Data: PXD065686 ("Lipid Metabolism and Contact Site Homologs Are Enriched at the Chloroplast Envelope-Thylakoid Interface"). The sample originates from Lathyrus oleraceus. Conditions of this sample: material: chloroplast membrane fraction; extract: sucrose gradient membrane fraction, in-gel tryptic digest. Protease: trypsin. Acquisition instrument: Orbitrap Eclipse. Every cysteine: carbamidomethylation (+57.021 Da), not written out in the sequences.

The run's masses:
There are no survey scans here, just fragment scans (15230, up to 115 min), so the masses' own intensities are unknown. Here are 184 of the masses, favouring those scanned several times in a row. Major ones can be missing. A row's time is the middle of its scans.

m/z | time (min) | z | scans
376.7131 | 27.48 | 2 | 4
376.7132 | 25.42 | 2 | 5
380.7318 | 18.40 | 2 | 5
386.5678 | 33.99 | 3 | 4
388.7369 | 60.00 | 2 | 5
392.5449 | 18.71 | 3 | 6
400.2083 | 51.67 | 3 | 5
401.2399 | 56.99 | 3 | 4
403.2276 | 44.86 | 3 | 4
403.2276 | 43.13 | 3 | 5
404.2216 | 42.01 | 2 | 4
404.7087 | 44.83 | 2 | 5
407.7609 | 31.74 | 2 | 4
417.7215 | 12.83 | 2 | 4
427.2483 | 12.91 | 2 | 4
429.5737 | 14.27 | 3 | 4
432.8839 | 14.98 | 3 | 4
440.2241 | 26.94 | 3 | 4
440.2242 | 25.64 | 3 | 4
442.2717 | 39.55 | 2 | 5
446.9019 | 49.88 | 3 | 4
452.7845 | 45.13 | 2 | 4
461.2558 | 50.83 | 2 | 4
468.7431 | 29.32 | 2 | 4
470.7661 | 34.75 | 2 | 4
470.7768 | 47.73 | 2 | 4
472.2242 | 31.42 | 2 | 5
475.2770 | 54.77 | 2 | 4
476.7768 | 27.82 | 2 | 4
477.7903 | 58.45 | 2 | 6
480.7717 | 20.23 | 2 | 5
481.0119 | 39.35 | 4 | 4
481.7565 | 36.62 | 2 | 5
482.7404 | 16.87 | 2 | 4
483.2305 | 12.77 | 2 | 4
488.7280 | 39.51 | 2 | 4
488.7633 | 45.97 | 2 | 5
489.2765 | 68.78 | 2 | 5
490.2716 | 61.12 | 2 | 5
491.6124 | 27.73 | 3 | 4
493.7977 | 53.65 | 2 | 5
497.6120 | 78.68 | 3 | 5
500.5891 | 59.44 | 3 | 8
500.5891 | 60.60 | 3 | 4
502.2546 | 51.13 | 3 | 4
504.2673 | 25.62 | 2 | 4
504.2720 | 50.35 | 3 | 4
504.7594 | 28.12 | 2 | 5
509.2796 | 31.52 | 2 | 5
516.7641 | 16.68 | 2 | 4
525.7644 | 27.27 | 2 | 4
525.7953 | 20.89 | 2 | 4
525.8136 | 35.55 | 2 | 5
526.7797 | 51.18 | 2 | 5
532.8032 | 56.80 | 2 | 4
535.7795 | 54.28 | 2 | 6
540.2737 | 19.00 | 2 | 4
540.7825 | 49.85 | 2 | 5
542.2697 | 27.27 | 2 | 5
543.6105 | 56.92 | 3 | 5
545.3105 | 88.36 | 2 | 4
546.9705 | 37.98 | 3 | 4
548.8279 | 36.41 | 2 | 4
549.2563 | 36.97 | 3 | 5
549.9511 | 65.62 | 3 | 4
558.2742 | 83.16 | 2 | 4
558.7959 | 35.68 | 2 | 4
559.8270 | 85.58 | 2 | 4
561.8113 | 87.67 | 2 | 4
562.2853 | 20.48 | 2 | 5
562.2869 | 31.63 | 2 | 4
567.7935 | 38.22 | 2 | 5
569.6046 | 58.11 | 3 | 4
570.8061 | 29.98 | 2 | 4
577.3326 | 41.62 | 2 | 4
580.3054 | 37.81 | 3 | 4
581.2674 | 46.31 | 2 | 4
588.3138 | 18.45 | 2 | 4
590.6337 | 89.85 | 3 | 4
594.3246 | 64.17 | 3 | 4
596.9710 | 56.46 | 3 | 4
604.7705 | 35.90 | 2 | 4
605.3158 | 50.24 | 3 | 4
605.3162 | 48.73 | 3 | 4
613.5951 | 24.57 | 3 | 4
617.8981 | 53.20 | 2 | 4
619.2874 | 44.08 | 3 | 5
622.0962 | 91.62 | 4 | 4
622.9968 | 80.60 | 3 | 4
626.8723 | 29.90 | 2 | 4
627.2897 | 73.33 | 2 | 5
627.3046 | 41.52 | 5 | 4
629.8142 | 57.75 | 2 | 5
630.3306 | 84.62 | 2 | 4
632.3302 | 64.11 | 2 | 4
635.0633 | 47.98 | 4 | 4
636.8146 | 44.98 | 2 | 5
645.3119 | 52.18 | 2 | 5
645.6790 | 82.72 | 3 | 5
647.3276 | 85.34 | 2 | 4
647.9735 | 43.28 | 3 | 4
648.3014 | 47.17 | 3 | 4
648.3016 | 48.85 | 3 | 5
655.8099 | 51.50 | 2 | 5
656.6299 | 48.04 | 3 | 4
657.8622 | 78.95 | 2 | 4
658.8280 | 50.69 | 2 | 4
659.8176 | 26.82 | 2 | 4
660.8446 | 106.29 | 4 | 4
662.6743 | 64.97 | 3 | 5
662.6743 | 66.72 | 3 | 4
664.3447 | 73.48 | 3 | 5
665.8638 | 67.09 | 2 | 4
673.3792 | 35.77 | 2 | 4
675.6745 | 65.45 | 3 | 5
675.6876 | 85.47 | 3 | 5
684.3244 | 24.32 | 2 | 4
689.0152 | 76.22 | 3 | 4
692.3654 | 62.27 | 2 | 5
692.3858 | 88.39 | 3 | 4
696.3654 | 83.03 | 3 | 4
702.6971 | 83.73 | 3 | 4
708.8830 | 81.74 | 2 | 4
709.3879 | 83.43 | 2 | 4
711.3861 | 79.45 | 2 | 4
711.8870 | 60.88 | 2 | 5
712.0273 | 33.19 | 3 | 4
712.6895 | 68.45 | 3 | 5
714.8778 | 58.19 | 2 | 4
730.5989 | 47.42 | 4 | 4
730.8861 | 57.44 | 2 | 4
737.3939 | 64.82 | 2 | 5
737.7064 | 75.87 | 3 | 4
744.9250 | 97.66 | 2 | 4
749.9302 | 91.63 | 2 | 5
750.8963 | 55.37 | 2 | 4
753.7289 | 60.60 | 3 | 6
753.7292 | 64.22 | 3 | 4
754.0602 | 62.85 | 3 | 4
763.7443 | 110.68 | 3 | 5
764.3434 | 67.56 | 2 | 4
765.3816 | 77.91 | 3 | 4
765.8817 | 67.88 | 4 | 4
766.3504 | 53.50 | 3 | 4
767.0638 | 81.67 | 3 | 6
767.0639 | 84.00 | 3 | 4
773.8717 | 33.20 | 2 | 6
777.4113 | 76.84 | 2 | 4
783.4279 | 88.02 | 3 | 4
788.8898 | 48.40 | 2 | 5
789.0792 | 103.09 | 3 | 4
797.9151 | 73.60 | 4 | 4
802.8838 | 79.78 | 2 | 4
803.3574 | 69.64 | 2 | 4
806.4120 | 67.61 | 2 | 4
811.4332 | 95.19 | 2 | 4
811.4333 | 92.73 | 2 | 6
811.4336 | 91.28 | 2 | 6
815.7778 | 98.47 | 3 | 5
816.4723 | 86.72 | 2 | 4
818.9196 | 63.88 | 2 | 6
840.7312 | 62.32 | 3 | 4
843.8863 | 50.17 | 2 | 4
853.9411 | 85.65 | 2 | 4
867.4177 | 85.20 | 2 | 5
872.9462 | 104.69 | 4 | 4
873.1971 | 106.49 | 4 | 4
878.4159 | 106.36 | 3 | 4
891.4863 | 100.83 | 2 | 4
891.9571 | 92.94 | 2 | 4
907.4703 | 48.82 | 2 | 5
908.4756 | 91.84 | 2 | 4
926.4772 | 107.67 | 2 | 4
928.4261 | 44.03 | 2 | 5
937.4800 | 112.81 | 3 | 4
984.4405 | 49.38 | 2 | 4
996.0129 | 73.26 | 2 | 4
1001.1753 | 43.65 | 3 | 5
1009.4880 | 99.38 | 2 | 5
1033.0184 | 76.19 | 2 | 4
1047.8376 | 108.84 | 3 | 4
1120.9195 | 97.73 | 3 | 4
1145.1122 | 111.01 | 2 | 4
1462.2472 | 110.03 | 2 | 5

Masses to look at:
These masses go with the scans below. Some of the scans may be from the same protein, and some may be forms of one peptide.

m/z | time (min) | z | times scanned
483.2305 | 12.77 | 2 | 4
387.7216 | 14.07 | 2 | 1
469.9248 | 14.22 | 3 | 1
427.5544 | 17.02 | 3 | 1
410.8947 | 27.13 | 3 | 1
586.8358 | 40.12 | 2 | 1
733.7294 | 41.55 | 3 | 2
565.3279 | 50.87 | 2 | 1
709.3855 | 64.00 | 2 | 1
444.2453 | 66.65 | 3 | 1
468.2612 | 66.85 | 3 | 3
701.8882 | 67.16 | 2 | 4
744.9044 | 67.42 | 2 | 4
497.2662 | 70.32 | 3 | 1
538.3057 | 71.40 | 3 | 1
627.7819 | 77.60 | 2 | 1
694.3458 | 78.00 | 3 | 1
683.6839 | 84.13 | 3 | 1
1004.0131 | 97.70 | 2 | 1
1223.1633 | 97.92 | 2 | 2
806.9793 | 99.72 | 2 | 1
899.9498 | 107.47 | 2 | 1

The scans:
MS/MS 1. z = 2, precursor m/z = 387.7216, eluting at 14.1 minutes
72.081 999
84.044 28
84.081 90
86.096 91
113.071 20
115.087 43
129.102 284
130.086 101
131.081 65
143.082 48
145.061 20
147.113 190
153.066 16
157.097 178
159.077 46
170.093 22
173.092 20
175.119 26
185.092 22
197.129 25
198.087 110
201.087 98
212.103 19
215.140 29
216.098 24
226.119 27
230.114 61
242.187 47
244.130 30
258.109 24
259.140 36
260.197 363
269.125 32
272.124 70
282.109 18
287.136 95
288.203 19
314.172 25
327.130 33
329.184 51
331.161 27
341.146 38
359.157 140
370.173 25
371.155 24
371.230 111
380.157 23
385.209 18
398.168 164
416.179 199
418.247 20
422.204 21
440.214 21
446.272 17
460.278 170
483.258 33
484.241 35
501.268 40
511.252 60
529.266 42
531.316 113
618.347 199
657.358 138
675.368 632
Labelled peaks:
mz,ion
147.113,y1 +K
260.197,y2 +I
460.278,y4 +AQ(deam)
531.316,y5 +A
618.347,y6 +S
675.368,y7 +G
157.097,b2 +VG
244.130,b3 +S
130.086,y1-NH3
242.187,y2-H2O
371.230,y3-H2O
657.358,y7-H2O
329.184,y7-H2O++
226.119,b3-H2O
129.102,a2
115.087,int AA-CO
131.081,int SA-CO
143.082,int AA
145.061,int GS
159.077,int SA
173.092,int AQ(deam)-CO
198.087,int GSA-H2O
201.087,int AQ(deam)
212.103,int SAA-H2O
216.098,int GSA
230.114,int SAA
272.124,int AAQ(deam)
287.136,int GSAA
314.172,int AQ(deam)I
359.157,int SAAQ(deam)
385.209,int AAQ(deam)I
72.081,imm V
84.081,imm K-NH3
86.096,imm L/I
Plausible peptides:
- VGSAAQ(deam)IK, probability 0.90
- VGSAAQ(deam)LK, probability 0.10
From: ATP synthase subunit alpha, chloroplastic (atpA, P08215)

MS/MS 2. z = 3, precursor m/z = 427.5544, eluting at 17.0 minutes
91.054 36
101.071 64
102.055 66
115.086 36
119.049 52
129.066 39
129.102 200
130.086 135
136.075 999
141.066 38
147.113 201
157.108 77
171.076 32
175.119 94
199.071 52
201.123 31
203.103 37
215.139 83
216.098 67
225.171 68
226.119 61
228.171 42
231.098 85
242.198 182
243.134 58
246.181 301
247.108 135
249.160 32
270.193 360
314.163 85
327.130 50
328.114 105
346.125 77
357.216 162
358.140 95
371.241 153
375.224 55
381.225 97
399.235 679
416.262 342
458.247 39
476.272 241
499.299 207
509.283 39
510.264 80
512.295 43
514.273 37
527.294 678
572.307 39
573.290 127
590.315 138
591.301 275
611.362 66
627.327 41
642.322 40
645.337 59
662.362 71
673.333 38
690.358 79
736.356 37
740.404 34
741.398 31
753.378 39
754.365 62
Labelled peaks:
mz,ion
147.113,y1 +K
246.181,y2 +V
375.224,y3 +E
476.272,y4 +T
591.301,y5 +N(deam)
754.365,y6 +Y
270.193,b2 +RI
399.235,b3 +E
527.294,b4 +Q
690.358,b5 +Y
129.102,y1-H2O
130.086,y1-NH3
228.171,y2-H2O
357.216,y3-H2O
573.290,y5-H2O
736.356,y6-H2O
381.225,b3-H2O
509.283,b4-H2O
510.264,b4-NH3
673.333,b5-NH3
242.198,a2
371.241,a3
499.299,a4
662.362,a5
203.103,int TE-CO
215.139,int IE-CO
231.098,int TE
243.134,int IE
328.114,int N(deam)TE-H2O
346.125,int N(deam)TE
101.071,imm Q
102.055,imm E
136.075,imm Y
Plausible peptides:
- RIEQYN(deam)TEVK, probability 0.98
From: ATP synthase subunit alpha, chloroplastic (atpA, P08215)

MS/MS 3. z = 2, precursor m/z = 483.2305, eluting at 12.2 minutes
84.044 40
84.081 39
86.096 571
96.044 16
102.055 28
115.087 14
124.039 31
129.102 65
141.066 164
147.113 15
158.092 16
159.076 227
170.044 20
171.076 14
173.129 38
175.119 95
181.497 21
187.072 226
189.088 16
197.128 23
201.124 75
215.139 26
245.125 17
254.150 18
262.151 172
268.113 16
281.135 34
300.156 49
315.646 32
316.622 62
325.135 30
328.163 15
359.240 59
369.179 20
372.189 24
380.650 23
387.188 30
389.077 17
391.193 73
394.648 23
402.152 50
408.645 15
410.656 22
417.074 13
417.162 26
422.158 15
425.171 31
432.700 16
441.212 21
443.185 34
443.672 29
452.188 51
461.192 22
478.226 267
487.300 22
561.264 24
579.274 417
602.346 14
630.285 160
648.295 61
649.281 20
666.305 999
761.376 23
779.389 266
Labelled peaks:
mz,ion
175.119,y1 +R
262.151,y2 +S
391.193,y3 +E
478.226,y4 +S
579.274,y5 +T
666.305,y6 +S
779.389,y7 +I
187.072,b2 +GE
300.156,b3 +I
387.188,b4 +S
158.092,y1-NH3
245.125,y2-NH3
561.264,y5-H2O
281.135,y5-H2O++
648.295,y6-H2O
649.281,y6-NH3
761.376,y7-H2O
369.179,b4-H2O
159.076,a2
171.076,int ST-H2O
173.129,int IS-CO
189.088,int ST
201.124,int IS
84.044,imm E-H2O
86.096,imm L/I
102.055,imm E
Plausible peptides:
- GEISTSESR, probability 0.99
From: ATP synthase subunit alpha, chloroplastic (atpA, P08215)

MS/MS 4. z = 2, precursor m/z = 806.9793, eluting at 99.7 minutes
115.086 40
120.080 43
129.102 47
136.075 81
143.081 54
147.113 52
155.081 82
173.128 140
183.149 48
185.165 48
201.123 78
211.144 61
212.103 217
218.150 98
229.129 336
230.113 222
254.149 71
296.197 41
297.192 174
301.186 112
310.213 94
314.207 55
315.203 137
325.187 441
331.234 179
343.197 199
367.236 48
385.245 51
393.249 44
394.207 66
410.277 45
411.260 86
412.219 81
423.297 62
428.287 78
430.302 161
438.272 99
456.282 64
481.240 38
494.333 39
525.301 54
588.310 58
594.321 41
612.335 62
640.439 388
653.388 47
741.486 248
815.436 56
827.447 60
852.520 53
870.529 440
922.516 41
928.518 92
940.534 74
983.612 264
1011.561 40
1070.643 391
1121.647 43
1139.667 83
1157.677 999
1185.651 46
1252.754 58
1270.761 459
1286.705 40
Labelled peaks:
mz,ion
147.113,y1 +K
218.150,y2 +A
331.234,y3 +L
430.302,y4 +V
640.439,y6 +PI
741.486,y7 +T
870.529,y8 +E
983.612,y9 +L
1070.643,y10 +S
1157.677,y11 +S
1270.761,y12 +L
143.081,b2 +AA
230.113,b3 +S
343.197,b4 +I
456.282,b5 +L
129.102,y1-H2O
201.123,y2-NH3
314.207,y3-NH3
852.520,y8-H2O
1139.667,y11-H2O
1252.754,y12-H2O
212.103,b3-H2O
325.187,b4-H2O
438.272,b5-H2O
525.301,b6-H2O
612.335,b7-H2O
115.086,a2
315.203,a4
428.287,a5
183.149,int PI-CO
211.144,int PI
310.213,int PIV
385.245,int ASIL
411.260,int TPIV
423.297,int PIVL
494.333,int PIVLA
Plausible peptides:
- AASILSSLETPIVLAK, probability 0.99
From: Protein disulfide-isomerase (KIW84_052612, A0A9D4WP68)

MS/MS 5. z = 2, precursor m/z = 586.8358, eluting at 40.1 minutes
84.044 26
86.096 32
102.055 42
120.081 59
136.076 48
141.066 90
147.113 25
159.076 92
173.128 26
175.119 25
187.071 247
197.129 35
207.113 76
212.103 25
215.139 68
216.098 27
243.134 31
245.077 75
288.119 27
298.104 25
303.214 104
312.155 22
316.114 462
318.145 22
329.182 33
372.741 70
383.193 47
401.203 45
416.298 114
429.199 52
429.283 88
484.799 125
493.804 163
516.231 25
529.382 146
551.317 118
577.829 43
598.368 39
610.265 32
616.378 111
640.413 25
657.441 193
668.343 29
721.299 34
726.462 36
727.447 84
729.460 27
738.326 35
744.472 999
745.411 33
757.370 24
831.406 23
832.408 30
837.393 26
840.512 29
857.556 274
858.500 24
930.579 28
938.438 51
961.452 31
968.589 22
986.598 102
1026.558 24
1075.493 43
Labelled peaks:
mz,ion
147.113,y1 +K
303.214,y2 +R
416.298,y3 +I
529.382,y4 +I
657.441,y5 +Q
744.472,y6 +S
372.741,y6++
857.556,y7 +I
429.283,y7++
986.598,y8 +E
493.804,y8++
551.317,y9++ +D
187.071,b2 +AD
316.114,b3 +E
429.199,b4 +I
516.231,b5 +S
757.370,b7 +QI
1026.558,b9 +IR
640.413,y5-NH3
726.462,y6-H2O
727.447,y6-NH3
968.589,y8-H2O
484.799,y8-H2O++
298.104,b3-H2O
159.076,a2
288.119,a3
401.203,a4
577.829,precursor-H2O++
215.139,int EI-CO
216.098,int SQ
243.134,int EI
245.077,int DE
329.182,int ISQ
84.044,imm E-H2O
86.096,imm L/I
102.055,imm E
Plausible peptides:
- ADEISQIIRK, probability 0.99
From: ATP synthase subunit alpha, chloroplastic (atpA, P08215)

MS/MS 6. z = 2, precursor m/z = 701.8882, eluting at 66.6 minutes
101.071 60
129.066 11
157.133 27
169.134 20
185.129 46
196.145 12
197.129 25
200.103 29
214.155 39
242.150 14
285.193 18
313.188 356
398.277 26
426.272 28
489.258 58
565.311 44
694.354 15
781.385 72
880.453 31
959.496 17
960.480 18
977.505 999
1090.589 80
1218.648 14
Labelled peaks:
mz,ion
565.311,y5
694.354,y6 +E
781.385,y7 +S
880.453,y8 +V
977.505,y9 +P
489.258,y9++
1090.589,y10 +I
1218.648,y11 +Q
185.129,b2 +IA
313.188,b3 +Q
426.272,b4 +I
959.496,y9-H2O
960.480,y9-NH3
157.133,a2
285.193,a3
398.277,a4
169.134,int PV-CO
197.129,int PV
200.103,int AQ
214.155,int QI-CO
242.150,int QI
101.071,imm Q
Plausible peptides:
- IAQIPVSEGYLGR, probability 0.80
- IAQLPVSEGYLGR, probability 0.15
From: ATP synthase subunit alpha, chloroplastic (atpA, P08215)

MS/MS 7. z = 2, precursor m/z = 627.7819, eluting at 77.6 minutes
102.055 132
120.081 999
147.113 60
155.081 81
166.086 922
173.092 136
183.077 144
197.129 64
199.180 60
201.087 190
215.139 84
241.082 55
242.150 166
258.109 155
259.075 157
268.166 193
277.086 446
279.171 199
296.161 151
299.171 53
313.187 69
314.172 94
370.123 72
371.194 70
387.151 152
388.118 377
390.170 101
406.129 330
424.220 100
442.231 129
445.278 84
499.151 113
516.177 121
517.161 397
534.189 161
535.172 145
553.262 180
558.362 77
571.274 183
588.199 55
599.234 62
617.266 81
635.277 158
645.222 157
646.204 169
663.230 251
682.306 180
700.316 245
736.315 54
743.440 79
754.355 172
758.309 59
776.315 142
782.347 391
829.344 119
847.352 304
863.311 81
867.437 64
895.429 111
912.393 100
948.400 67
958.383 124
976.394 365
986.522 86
Labelled peaks:
mz,ion
166.086,y1 +F
279.171,y2 +L
201.087,b2 +EA
314.172,b3 +I
442.231,b4 +Q
571.274,b5 +E
700.316,b6 +Q(deam)
847.352,b7 +M(ox)
976.394,b8 +E
183.077,b2-H2O
296.161,b3-H2O
424.220,b4-H2O
553.262,b5-H2O
682.306,b6-H2O
829.344,b7-H2O
912.393,b8-CH4SO
958.383,b8-H2O
102.055,a1
173.092,a2
948.400,a8
242.150,int IQ
258.109,int QE
277.086,int Q(deam)M(ox)
313.187,int AIQ
371.194,int IQE
387.151,int QEQ(deam)
388.118,int EQ(deam)M(ox)-H2O
390.170,int M(ox)EL
406.129,int EQ(deam)M(ox)
534.189,int QEQ(deam)M(ox)
535.172,int EQ(deam)M(ox)E
120.081,imm F
Plausible peptides:
- EAIQEQ(deam)M(ox)ELF, probability 0.99
From: ATP synthase subunit alpha, chloroplastic (atpA, P08215)

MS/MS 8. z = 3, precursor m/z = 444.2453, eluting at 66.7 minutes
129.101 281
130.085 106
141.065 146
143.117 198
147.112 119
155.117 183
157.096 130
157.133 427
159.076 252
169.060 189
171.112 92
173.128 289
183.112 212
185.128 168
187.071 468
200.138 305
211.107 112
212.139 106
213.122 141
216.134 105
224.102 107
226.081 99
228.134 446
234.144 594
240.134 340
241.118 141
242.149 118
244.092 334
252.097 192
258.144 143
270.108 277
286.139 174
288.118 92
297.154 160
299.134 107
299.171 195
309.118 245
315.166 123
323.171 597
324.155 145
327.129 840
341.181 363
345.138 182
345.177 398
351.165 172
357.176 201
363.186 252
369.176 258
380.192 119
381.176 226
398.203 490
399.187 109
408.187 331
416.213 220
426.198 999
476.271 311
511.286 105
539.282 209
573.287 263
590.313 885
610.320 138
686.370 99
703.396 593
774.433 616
Labelled peaks:
mz,ion
147.112,y1 +K
234.144,y2 +S
363.186,y3 +E
476.271,y4 +L
590.313,y5 +N
703.396,y6 +L
774.433,y7 +A
187.071,b2 +EG
288.118,b3 +T
129.101,y1-H2O
130.085,y1-NH3
216.134,y2-H2O
345.177,y3-H2O
573.287,y5-NH3
686.370,y6-NH3
169.060,b2-H2O
270.108,b3-H2O
369.176,b4-H2O
426.198,b5-H2O
539.282,b6-H2O
610.320,b7-H2O
159.076,a2
143.117,int GI-CO
157.096,int VG
157.133,int IA-CO
171.112,int GI
185.128,int IA
200.138,int LN-CO
228.134,int LN
240.134,int GTV-H2O
242.149,int GIA
258.144,int GTV
299.171,int ALN
315.166,int GTVG
357.176,int NLE
Plausible peptides:
- EGTVGIALNLESK, probability 0.99
From: ATP synthase subunit alpha, chloroplastic (atpA, P08215)

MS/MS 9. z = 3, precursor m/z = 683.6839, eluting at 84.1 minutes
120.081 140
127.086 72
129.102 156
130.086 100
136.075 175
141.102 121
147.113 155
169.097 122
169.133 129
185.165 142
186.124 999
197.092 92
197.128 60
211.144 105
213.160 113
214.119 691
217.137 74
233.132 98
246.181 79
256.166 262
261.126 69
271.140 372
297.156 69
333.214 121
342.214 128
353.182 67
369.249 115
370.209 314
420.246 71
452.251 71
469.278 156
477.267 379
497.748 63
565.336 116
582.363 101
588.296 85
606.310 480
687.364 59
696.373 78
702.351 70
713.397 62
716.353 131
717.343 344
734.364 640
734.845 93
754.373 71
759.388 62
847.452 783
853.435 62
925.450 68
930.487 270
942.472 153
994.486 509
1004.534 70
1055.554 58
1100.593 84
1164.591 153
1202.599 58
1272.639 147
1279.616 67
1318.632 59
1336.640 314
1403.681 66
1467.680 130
Labelled peaks:
mz,ion
147.113,y1 +K
246.181,y2 +V
333.214,y3 +S
420.246,y4 +S
477.267,y5 +G
606.310,y6 +E
734.364,y7 +Q
847.452,y8 +I
994.486,y9 +M(ox)
497.748,y9++
1164.591,y11 +GL
1279.616,y12 +D
1336.640,y13 +G
1467.680,y14 +M
214.119,b2 +NV
271.140,b3 +G
370.209,b4 +V
469.278,b5 +V
582.363,b6 +L
713.397,b7 +M
942.472,b10 +GDG
1055.554,b11 +L
1202.599,b12 +M(ox)
129.102,y1-H2O
130.086,y1-NH3
588.296,y6-H2O
716.353,y7-H2O
717.343,y7-NH3
930.487,y9-CH4SO
1100.593,y11-CH4SO
1272.639,y13-CH4SO
1318.632,y13-H2O
1403.681,y14-CH4SO
197.092,b2-NH3
353.182,b4-NH3
452.251,b5-NH3
565.336,b6-NH3
696.373,b7-NH3
925.450,b10-NH3
186.124,a2
342.214,a4
185.165,int VL-CO
213.160,int VL
233.132,int LM(ox)-CO
256.166,int VGV
261.126,int LM(ox)
369.249,int GVVL
Plausible peptides:
- NVGVVLMGDGLM(ox)IQEGSSVK, probability 0.99
From: ATP synthase subunit alpha, chloroplastic (atpA, P08215)

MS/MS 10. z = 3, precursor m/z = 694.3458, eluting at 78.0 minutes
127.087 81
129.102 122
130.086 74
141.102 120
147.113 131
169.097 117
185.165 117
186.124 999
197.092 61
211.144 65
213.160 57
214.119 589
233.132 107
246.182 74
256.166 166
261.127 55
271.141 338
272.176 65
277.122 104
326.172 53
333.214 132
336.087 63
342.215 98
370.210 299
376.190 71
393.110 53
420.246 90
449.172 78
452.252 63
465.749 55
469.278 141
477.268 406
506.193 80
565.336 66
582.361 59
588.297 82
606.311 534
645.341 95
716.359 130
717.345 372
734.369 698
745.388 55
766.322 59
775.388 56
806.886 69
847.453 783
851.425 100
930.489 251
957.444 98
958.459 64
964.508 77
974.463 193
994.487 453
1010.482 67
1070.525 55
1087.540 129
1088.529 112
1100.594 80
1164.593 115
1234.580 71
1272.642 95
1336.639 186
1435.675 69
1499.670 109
Compared with scan 9, this peptide measures about 31.99 Da heavier. Recurring here: scan 9's y4, y5, y6, y7, y8, y9, y11 and y13. Moved by the same mass: that scan's b7 to 745.388, b10 to 974.463, b11 to 1087.540, b12 to 1234.580, y14 to 1499.670.
Labelled peaks:
mz,ion
147.113,y1 +K
246.182,y2 +V
333.214,y3 +S
420.246,y4 +S
477.268,y5 +G
606.311,y6 +E
734.369,y7 +Q
847.453,y8 +I
994.487,y9 +M(ox)
1164.593,y11 +GL
1336.639,y13 +GD
1499.670,y14 +M(diox)
806.886,y15++ +L
214.119,b2 +NV
271.141,b3 +G
370.210,b4 +V
469.278,b5 +V
582.361,b6 +L
745.388,b7 +M(diox)
974.463,b10 +GDG
1087.540,b11 +L
1234.580,b12 +M(ox)
129.102,y1-H2O
130.086,y1-NH3
588.297,y6-H2O
716.359,y7-H2O
717.345,y7-NH3
930.489,y9-CH4SO
1100.594,y11-CH4SO
1272.642,y13-CH4SO
1435.675,y14-CH4SO
197.092,b2-NH3
452.252,b5-NH3
565.336,b6-NH3
957.444,b10-NH3
1070.525,b11-NH3
186.124,a2
342.215,a4
185.165,int VL-CO
213.160,int VL
233.132,int LM(ox)-CO
256.166,int VGV
261.127,int LM(ox)
277.122,int LM(diox)
336.087,int M(diox)GD
376.190,int VLM(diox)
393.110,int M(diox)GDG
449.172,int LM(diox)GD
Plausible peptides:
- NVGVVLM(diox)GDGLM(ox)IQEGSSVK, probability 0.90
From: ATP synthase subunit alpha, chloroplastic (atpA, P08215)

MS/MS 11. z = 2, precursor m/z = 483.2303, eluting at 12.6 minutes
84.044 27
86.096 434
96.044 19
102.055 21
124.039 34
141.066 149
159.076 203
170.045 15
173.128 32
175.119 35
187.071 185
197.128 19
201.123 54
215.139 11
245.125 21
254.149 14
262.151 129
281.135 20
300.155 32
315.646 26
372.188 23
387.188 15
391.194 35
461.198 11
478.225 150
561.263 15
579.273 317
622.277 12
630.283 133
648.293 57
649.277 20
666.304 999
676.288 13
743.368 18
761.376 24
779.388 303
Same precursor as scan 3 and at about the same time. Shared peaks include scan 3's b4, y1, y2, y3, y4, y5, y6 and y7.
Labelled peaks:
mz,ion
175.119,y1 +R
262.151,y2 +S
391.194,y3 +E
478.225,y4 +S
579.273,y5 +T
666.304,y6 +S
779.388,y7 +I
187.071,b2 +GE
300.155,b3 +I
387.188,b4 +S
245.125,y2-NH3
461.198,y4-NH3
561.263,y5-H2O
281.135,y5-H2O++
648.293,y6-H2O
649.277,y6-NH3
761.376,y7-H2O
159.076,a2
173.128,int IS-CO
201.123,int IS
84.044,imm E-H2O
86.096,imm L/I
102.055,imm E
Plausible peptides:
- GEISTSESR, probability 0.99
From: ATP synthase subunit alpha, chloroplastic (atpA, P08215)

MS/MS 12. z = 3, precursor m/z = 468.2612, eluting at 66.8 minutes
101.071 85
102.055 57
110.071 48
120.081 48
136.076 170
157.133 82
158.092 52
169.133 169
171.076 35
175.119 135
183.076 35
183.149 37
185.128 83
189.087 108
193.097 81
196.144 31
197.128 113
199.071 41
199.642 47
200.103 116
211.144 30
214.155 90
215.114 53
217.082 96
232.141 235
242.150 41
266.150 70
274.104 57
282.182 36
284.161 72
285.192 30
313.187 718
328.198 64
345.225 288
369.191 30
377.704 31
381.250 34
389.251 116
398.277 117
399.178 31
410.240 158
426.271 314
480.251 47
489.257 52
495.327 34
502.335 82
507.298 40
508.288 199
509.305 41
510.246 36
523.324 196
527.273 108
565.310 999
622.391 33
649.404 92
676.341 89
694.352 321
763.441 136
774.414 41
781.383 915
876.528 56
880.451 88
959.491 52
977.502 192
Labelled peaks:
mz,ion
175.119,y1 +R
232.141,y2 +G
345.225,y3 +L
508.288,y4 +Y
565.310,y5 +G
694.352,y6 +E
781.383,y7 +S
880.451,y8 +V
977.502,y9 +P
489.257,y9++
185.128,b2 +IA
313.187,b3 +Q
426.271,b4 +I
523.324,b5 +P
622.391,b6 +V
158.092,y1-NH3
215.114,y2-NH3
328.198,y3-NH3
676.341,y6-H2O
959.491,y9-H2O
480.251,y9-H2O++
157.133,a2
285.192,a3
398.277,a4
495.327,a5
169.133,int PV-CO
183.149,int IP-CO
189.087,int SE-CO
197.128,int PV
199.071,int SE-H2O
200.103,int AQ
211.144,int IP
214.155,int QI-CO
217.082,int SE
242.150,int QI
266.150,int PVS-H2O
274.104,int SEG
284.161,int PVS
410.240,int AQIP
101.071,imm Q
102.055,imm E
136.076,imm Y
Plausible peptides:
- IAQIPVSEGYLGR, probability 0.80
- IAQLPVSEGYLGR, probability 0.15
From: ATP synthase subunit alpha, chloroplastic (atpA, P08215)
Apparently also in the isolation window: KNFHINFITLR (3+, m/z 468.27): y3 389.251, y4 502.335, b4 527.273, y5 649.404, y6 763.441, y7 876.528

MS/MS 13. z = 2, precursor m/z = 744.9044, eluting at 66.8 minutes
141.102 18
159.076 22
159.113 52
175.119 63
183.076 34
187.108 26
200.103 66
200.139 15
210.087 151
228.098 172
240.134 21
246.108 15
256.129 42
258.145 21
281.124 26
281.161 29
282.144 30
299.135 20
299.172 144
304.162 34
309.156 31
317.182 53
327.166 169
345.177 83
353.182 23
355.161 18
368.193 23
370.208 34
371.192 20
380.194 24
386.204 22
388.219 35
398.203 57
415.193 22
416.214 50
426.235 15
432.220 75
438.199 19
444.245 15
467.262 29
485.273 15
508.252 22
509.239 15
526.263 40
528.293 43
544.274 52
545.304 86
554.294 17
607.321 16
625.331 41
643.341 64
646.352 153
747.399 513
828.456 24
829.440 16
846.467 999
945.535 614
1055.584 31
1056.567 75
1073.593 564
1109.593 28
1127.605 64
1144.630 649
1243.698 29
Labelled peaks:
mz,ion
175.119,y1 +R
304.162,y2 +E
432.220,y3 +Q
545.304,y4 +L
646.352,y5 +T
747.399,y6 +T
846.467,y7 +V
945.535,y8 +V
1073.593,y9 +Q
1144.630,y10 +A
1243.698,y11 +V
159.076,b2 +AS
246.108,b3 +S
345.177,b4 +V
416.214,b5 +A
544.274,b6 +Q
643.341,b7 +V
415.193,y3-NH3
828.456,y7-H2O
829.440,y7-NH3
1055.584,y9-H2O
1056.567,y9-NH3
528.293,y9-H2O++
1127.605,y10-NH3
228.098,b3-H2O
327.166,b4-H2O
398.203,b5-H2O
526.263,b6-H2O
625.331,b7-H2O
317.182,a4
388.219,a5
159.113,int SV-CO
187.108,int SV
200.103,int AQ
240.134,int SVA-H2O
258.145,int SVA
299.172,int VAQ
353.182,int LQE-H2O
371.192,int LQE
386.204,int SVAQ
444.245,int TTLQ
Plausible peptides:
- ASSVAQVVTTLQER, probability 0.99
From: ATP synthase subunit alpha, chloroplastic (atpA, P08215)

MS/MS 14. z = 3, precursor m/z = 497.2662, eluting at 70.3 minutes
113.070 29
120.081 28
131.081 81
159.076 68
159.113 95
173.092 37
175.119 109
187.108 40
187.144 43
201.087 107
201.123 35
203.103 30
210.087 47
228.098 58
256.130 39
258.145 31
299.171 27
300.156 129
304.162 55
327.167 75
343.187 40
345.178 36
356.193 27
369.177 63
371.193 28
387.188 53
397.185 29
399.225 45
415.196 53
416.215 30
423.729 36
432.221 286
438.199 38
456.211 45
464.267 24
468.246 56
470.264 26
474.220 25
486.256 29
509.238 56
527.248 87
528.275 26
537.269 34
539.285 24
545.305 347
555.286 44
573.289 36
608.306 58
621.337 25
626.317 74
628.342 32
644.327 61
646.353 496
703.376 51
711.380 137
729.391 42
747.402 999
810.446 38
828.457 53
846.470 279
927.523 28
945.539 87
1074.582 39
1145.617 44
Relative to scan 13, this peptide measures about 0.98 Da heavier. Shared peaks include scan 13's y1, y2, y3, y4, y5, y6, y7 and y8. Moved by the same mass: that scan's b7 to 644.327, y9 to 1074.582, y10 to 1145.617.
Labelled peaks:
mz,ion
175.119,y1 +R
304.162,y2 +E
432.221,y3 +Q
545.305,y4 +L
646.353,y5 +T
747.402,y6 +T
846.470,y7 +V
945.539,y8 +V
1074.582,y9 +Q(deam)
1145.617,y10 +A
159.076,b2 +AS
345.178,b4 +SV
416.215,b5 +A
644.327,b7 +Q(deam)V
415.196,y3-NH3
528.275,y4-NH3
628.342,y5-H2O
729.391,y6-H2O
828.457,y7-H2O
927.523,y8-H2O
464.267,y8-H2O++
228.098,b3-H2O
327.167,b4-H2O
527.248,b6-H2O
626.317,b7-H2O
131.081,a2
159.113,int SV-CO
173.092,int AQ(deam)-CO
187.108,int SV
201.087,int AQ(deam)
201.123,int VT
203.103,int TT
258.145,int SVA
300.156,int VAQ(deam)
371.193,int LQE
387.188,int SVAQ(deam)
399.225,int VAQ(deam)V
Plausible peptides:
- ASSVAQ(deam)VVTTLQER, probability 0.99
From: ATP synthase subunit alpha, chloroplastic (atpA, P08215)

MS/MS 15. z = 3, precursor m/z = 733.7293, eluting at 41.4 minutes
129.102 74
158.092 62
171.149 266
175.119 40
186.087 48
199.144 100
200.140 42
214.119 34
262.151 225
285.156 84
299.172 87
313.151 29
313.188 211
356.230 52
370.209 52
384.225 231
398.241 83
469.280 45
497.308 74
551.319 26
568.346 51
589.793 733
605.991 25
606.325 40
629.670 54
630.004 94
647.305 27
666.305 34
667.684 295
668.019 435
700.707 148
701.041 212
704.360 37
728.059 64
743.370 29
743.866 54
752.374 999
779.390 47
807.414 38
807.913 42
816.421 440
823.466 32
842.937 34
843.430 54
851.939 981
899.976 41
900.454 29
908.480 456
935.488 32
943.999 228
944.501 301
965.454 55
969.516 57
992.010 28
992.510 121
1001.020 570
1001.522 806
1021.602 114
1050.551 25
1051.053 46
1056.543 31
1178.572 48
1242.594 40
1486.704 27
Relative to scan 3, this peptide measures about 1233.72 Da heavier. Shared peaks include scan 3's y1, y2, y6 and y7.
Labelled peaks:
mz,ion
175.119,y1 +R
262.151,y2 +S
666.305,y6
779.390,y7 +I
965.454,y9 +GE
1178.572,y11 +GR
589.793,y11++
647.305,y12++ +D
752.374,y14++ +PI
816.421,y15++ +K
851.939,y16++ +A
908.480,y17++ +L
943.999,y18++ +A
629.670,y18+++
1001.020,y19++ +N
667.684,y19+++
1050.551,y20++ +V
700.707,y20+++
199.144,b2 +VV
313.188,b3 +N
384.225,b4 +A
497.308,b5 +L
568.346,b6 +A
1021.602,b10
969.516,b19++
158.092,y1-NH3
1486.704,y14-NH3
743.370,y14-H2O++
743.866,y14-NH3++
807.414,y15-H2O++
807.913,y15-NH3++
842.937,y16-H2O++
843.430,y16-NH3++
899.976,y17-NH3++
935.488,y18-NH3++
992.010,y19-H2O++
992.510,y19-NH3++
551.319,b6-NH3
171.149,a2
356.230,a4
728.059,precursor-NH3+++
186.087,int NA
200.140,int AK
214.119,int VN
285.156,int VNA
299.172,int NAL
370.209,int NALA
398.241,int VNAL
630.004,y18+++ M+1
668.019,y19+++ M+1
701.041,y20+++ M+1
944.501,y18++ M+1
1001.522,y19++ M+1
1051.053,y20++ M+1
Plausible peptides:
- VVNALAKPIDGRGEISTSESR, probability 0.99
From: ATP synthase subunit alpha, chloroplastic (atpA, P08215)

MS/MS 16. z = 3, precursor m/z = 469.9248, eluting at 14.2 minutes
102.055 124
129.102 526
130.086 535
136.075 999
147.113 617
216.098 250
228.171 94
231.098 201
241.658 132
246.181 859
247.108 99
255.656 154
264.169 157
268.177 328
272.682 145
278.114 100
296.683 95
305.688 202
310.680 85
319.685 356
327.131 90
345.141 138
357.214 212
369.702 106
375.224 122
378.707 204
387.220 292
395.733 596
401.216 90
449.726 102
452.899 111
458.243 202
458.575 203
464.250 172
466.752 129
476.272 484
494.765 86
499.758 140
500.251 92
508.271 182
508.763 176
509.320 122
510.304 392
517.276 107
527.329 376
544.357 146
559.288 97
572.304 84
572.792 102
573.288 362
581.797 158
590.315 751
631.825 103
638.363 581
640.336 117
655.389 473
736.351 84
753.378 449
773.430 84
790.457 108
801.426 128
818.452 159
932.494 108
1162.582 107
Compared with scan 2, the neutral mass is about 127.11 Da heavier. The peaks in common include scan 2's y1, y2, y3 and y4.
Labelled peaks:
mz,ion
147.113,y1 +K
246.181,y2 +V
375.224,y3 +E
476.272,y4 +T
590.315,y5 +N
753.378,y6 +Y
640.336,y10++
527.329,b4
264.169,b4++
655.389,b5 +Q
818.452,b6 +Y
932.494,b7 +N
466.752,b7++
517.276,b8++ +T
1162.582,b9 +E
581.797,b9++
129.102,y1-H2O
130.086,y1-NH3
228.171,y2-H2O
357.214,y3-H2O
572.304,y5-H2O
573.288,y5-NH3
736.351,y6-NH3
631.825,y10-NH3++
268.177,b2-NH3
509.320,b4-H2O
510.304,b4-NH3
255.656,b4-NH3++
638.363,b5-NH3
319.685,b5-NH3++
801.426,b6-NH3
401.216,b6-NH3++
458.243,b7-NH3++
508.271,b8-H2O++
508.763,b8-NH3++
572.792,b9-H2O++
790.457,a6
464.250,precursor-NH3+++
216.098,int NT
231.098,int TE
278.114,int YN
327.131,int NTE-H2O
345.141,int NTE
102.055,imm E
136.075,imm Y
Plausible peptides:
- KRIEQYNTEVK, probability 0.99
From: ATP synthase subunit alpha, chloroplastic (atpA, P08215)

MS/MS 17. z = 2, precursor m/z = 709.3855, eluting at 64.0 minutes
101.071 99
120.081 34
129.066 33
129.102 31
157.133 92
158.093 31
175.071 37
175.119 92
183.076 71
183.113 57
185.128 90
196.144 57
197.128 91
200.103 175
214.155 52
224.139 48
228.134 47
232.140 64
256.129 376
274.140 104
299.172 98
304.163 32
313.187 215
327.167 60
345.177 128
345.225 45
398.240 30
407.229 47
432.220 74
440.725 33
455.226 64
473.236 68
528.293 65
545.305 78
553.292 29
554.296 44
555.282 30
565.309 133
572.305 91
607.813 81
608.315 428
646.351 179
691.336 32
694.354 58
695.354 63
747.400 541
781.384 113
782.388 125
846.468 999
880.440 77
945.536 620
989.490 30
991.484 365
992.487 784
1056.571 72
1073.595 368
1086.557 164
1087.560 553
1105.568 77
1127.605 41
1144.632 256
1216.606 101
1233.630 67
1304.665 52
Compared with scan 13, this peptide measures about 71.04 Da lighter. The peaks in common include scan 13's y3, y4, y5, y6, y7, y8, y9 and y10. Shifted by that mass: scan 13's b3 to 175.071 (b2 here), b4 to 274.140 (b3 here), b5 to 345.177 (b4 here), b6 to 473.236 (b5 here), b7 to 572.305 (b6 here).
Labelled peaks:
mz,ion
175.119,y1 +R
304.163,y2 +E
432.220,y3 +Q
545.305,y4 +L
646.351,y5 +T
747.400,y6 +T
846.468,y7 +V
945.536,y8 +V
1073.595,y9 +Q
1144.632,y10 +A
175.071,b2 +SS
274.140,b3 +V
345.177,b4 +A
473.236,b5 +Q
572.305,b6 +V
158.093,y1-NH3
1056.571,y9-NH3
528.293,y9-H2O++
1127.605,y10-NH3
256.129,b3-H2O
327.167,b4-H2O
455.226,b5-H2O
554.296,b6-H2O
555.282,b6-NH3
200.103,int AQ
228.134,int QV
299.172,int VAQ
398.240,int VAQV
101.071,imm Q
Plausible peptides:
- SSVAQVVTTLQER, probability 0.99
From: ATP synthase subunit alpha, chloroplastic (atpA, P08215)

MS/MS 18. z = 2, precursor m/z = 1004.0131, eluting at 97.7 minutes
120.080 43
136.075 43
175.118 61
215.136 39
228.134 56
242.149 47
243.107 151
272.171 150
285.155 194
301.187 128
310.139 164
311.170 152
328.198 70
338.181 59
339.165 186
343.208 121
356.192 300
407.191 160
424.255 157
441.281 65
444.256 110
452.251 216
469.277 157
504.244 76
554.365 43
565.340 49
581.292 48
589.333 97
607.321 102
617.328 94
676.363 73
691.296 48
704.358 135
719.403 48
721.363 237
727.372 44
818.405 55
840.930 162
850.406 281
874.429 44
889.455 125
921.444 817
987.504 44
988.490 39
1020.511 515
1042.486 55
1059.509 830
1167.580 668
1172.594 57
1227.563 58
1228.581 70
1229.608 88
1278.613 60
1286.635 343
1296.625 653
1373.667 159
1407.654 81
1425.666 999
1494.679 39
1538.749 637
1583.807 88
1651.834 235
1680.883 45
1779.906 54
Labelled peaks:
mz,ion
175.118,y1 +R
272.171,y2 +P
343.208,y3 +A
444.256,y4 +T
607.321,y5 +Y
721.363,y6 +N
850.406,y7 +E
921.444,y8 +A
1020.511,y9 +V
1167.580,y10 +F
1296.625,y11 +E
1425.666,y12 +E
1538.749,y13 +L
1651.834,y14 +L
1779.906,y16 +GA
228.134,b2 +LN
285.155,b3 +G
356.192,b4 +A
469.277,b5 +L
1278.613,y11-H2O
1407.654,y12-H2O
338.181,b4-H2O
339.165,b4-NH3
452.251,b5-NH3
565.340,b6-NH3
328.198,a4
441.281,a5
242.149,int GAL
243.107,int NGA
120.080,imm F
136.075,imm Y
Plausible peptides:
- LNGALLEEFVAENYTAPR, probability 0.99
From: Complex III subunit II (KIW84_070535, A0A9D4VI25)

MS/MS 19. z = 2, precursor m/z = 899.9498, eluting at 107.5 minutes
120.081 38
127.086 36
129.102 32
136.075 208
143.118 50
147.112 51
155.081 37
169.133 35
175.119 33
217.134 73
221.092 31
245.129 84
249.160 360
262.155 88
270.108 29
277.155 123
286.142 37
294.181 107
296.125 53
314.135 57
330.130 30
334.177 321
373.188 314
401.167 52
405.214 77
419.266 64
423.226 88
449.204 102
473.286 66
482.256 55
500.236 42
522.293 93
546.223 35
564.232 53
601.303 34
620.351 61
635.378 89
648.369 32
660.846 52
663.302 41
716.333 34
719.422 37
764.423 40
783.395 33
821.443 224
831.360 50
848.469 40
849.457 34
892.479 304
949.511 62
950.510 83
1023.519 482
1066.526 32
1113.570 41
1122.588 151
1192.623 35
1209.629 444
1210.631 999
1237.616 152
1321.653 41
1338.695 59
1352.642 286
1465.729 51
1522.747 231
Labelled peaks:
mz,ion
147.112,y1 +K
294.181,y2 +F
423.226,y3 +E
522.293,y4 +V
635.378,y5 +L
764.423,y6 +E
821.443,y7 +G
892.479,y8 +A
1023.519,y9 +M
1122.588,y10 +V
1237.616,y11 +D
1352.642,y12 +D
1465.729,y13 +L
1522.747,y14 +G
277.155,b2 +IY
334.177,b3 +G
129.102,y1-H2O
405.214,y3-H2O
249.160,a2
221.092,int YG
286.142,int GLD
330.130,int DDV
401.167,int GLDD
449.204,int YGLD
120.081,imm F
136.075,imm Y
Plausible peptides:
- IYGLDDVMAGELVEFK, probability 0.99
From: ATP synthase subunit alpha, chloroplastic (atpA, P08215)

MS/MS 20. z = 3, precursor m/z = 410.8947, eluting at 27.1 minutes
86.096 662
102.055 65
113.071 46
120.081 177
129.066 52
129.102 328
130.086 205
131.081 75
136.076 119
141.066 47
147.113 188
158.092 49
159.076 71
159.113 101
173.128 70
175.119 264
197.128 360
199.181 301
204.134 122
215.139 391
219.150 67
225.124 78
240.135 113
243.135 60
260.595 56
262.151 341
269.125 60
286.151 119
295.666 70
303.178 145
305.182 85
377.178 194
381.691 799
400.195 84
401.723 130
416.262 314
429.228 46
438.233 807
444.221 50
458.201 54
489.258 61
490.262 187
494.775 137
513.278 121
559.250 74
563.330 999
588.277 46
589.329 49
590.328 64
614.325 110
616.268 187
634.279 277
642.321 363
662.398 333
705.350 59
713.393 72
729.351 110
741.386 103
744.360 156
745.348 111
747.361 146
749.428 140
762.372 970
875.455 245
Labelled peaks:
mz,ion
147.113,y1 +K
204.134,y2 +G
305.182,y3 +T
590.328,y5 +RQ(deam)
295.666,y5++
705.350,y6 +D
762.372,y7 +G
381.691,y7++
875.455,y8 +I
438.233,y8++
494.775,y9++ +I
243.135,b2 +EL
129.102,y1-H2O
130.086,y1-NH3
744.360,y7-H2O
745.348,y7-NH3
429.228,y8-H2O++
225.124,b2-H2O
102.055,a1
215.139,a2
131.081,int TG-CO
141.066,int TG-H2O
159.076,int TG
286.151,int RQ(deam)
444.221,int RQ(deam)TG
458.201,int GDRQ(deam)
86.096,imm L/I
Plausible peptides:
- ELIIGDRQ(deam)TGK, probability 0.99
From: ATP synthase subunit alpha, chloroplastic (atpA, P08215)

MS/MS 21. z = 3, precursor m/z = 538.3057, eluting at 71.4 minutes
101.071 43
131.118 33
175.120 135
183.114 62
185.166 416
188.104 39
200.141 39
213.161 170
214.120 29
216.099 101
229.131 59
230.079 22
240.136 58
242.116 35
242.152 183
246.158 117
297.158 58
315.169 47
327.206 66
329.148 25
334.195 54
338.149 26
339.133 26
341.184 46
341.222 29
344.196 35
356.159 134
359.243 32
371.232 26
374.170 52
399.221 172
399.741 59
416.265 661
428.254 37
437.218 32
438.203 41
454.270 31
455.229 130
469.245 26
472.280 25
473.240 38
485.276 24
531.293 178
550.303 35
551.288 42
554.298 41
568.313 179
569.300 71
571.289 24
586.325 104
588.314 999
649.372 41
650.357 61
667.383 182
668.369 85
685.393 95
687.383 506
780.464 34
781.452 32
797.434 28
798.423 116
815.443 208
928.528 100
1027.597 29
Labelled peaks:
mz,ion
175.120,y1 +R
246.158,y2 +A
359.243,y3 +I
416.265,y4 +G
531.293,y5 +D
588.314,y6 +G
687.383,y7 +V
344.196,y7++
815.443,y8 +Q
928.528,y9 +L
1027.597,y10 +V
213.161,b2 +IV
327.206,b3 +N
428.254,b4 +T
485.276,b5 +G
586.325,b6 +T
685.393,b7 +V
229.131,y2-NH3
571.289,y6-NH3
797.434,y8-H2O
798.423,y8-NH3
399.221,y8-H2O++
568.313,b6-H2O
569.300,b6-NH3
667.383,b7-H2O
668.369,b7-NH3
780.464,b8-H2O
781.452,b8-NH3
185.166,a2
188.104,int NT-CO
214.120,int VN
216.099,int NT
230.079,int GDG
242.152,int LQ
297.158,int VNT-H2O
315.169,int VNT
329.148,int VGDG
341.222,int VLQ
371.232,int GTVL
374.170,int NTGT
101.071,imm Q
Plausible peptides:
- IVNTGTVLQVGDGIAR, probability 0.99
From: ATP synthase subunit alpha, chloroplastic (atpA, P08215)

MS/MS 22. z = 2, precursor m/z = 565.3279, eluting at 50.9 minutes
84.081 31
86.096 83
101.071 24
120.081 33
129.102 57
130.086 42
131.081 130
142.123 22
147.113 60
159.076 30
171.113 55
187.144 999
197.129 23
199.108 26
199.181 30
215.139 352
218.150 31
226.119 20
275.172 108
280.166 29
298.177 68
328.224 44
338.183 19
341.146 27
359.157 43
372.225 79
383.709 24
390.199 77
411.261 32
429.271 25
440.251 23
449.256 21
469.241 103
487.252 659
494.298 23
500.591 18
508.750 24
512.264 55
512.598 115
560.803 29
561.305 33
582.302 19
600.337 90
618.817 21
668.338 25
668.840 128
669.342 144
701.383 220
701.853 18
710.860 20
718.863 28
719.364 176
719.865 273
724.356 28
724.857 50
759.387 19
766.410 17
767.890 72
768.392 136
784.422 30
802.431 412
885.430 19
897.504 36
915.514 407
Labelled peaks:
mz,ion
147.113,y1 +K
218.150,y2 +A
275.172,y3 +G
390.199,y4 +N(deam)
487.252,y5 +P
600.337,y6 +L
701.383,y7 +T
802.431,y8 +T
915.514,y9 +I
215.139,b2 +TI
328.224,b3 +I
429.271,b4 +T
129.102,y1-H2O
130.086,y1-NH3
784.422,y8-H2O
897.504,y9-H2O
449.256,y9-H2O++
197.129,b2-H2O
411.261,b4-H2O
187.144,a2
341.146,int PN(deam)GA
84.081,imm K-NH3
86.096,imm L/I
Plausible peptides:
- TIITTLPN(deam)GAK, probability 0.99
From: Complex III subunit II (KIW84_070535, A0A9D4VI25)

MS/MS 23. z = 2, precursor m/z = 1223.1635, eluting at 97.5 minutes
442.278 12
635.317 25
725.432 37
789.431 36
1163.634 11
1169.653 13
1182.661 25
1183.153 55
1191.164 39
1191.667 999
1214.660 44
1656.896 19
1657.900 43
Labelled peaks:
mz,ion
442.278,y4
789.431,y7 +SM(ox)I
635.317,b5
1656.896,b15
725.432,y7-CH4SO
1191.164,precursor-CH4SO++
1214.660,precursor-NH3++
Plausible peptides:
- RSVYEPLQTGLIAIDSM(ox)IPIGR, probability 0.60
From: ATP synthase subunit alpha, chloroplastic (atpA, P08215), if the peptide is right

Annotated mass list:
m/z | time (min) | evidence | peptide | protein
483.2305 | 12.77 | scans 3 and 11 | GEISTSESR | atpA
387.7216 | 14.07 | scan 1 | VGSAAQ(deam)IK | atpA
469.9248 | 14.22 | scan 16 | KRIEQYNTEVK | atpA
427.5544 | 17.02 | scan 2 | RIEQYN(deam)TEVK | atpA
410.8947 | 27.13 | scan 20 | ELIIGDRQ(deam)TGK | atpA
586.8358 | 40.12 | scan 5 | ADEISQIIRK | atpA
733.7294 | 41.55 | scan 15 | VVNALAKPIDGRGEISTSESR | atpA
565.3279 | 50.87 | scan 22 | TIITTLPN(deam)GAK | Complex III subunit II (A0A9D4VI25)
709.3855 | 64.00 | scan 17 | SSVAQVVTTLQER | atpA
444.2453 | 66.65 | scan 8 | EGTVGIALNLESK | atpA
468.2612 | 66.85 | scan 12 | IAQIPVSEGYLGR (I or L uncertain) | atpA
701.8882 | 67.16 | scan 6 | IAQIPVSEGYLGR (I or L uncertain) | atpA
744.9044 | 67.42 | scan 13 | ASSVAQVVTTLQER | atpA
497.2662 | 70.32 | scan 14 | ASSVAQ(deam)VVTTLQER | atpA
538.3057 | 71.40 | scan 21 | IVNTGTVLQVGDGIAR | atpA
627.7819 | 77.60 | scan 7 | EAIQEQ(deam)M(ox)ELF | atpA
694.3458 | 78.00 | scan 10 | NVGVVLM(diox)GDGLM(ox)IQEGSSVK | atpA
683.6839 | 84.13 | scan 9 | NVGVVLMGDGLM(ox)IQEGSSVK | atpA
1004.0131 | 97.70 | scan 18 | LNGALLEEFVAENYTAPR | Complex III subunit II (A0A9D4VI25)
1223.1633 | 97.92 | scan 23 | RSVYEPLQTGLIAIDSM(ox)IPIGR (uncertain) | atpA, if the peptide is right
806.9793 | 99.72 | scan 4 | AASILSSLETPIVLAK | Protein disulfide-isomerase (A0A9D4WP68)
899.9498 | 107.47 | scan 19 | IYGLDDVMAGELVEFK | atpA

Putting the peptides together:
- Scans 1, 2, 3, 5, 6, 7, 8, 9, 10, 11, 12, 13, 14, 15, 16, 17, 19, 20 and 21: 15 peptides of ATP synthase subunit alpha, chloroplastic (atpA, P08215). These scans cover residues 6-90, 95-128, 166-176, 203-216, 367-374 and 492-501 of its 501 residues. Scan 23 may belong here too.
- Scans 18 and 22: 2 peptides of Complex III subunit II (KIW84_070535, A0A9D4VI25). These scans cover residues 79-89 and 241-258 of its 508 residues.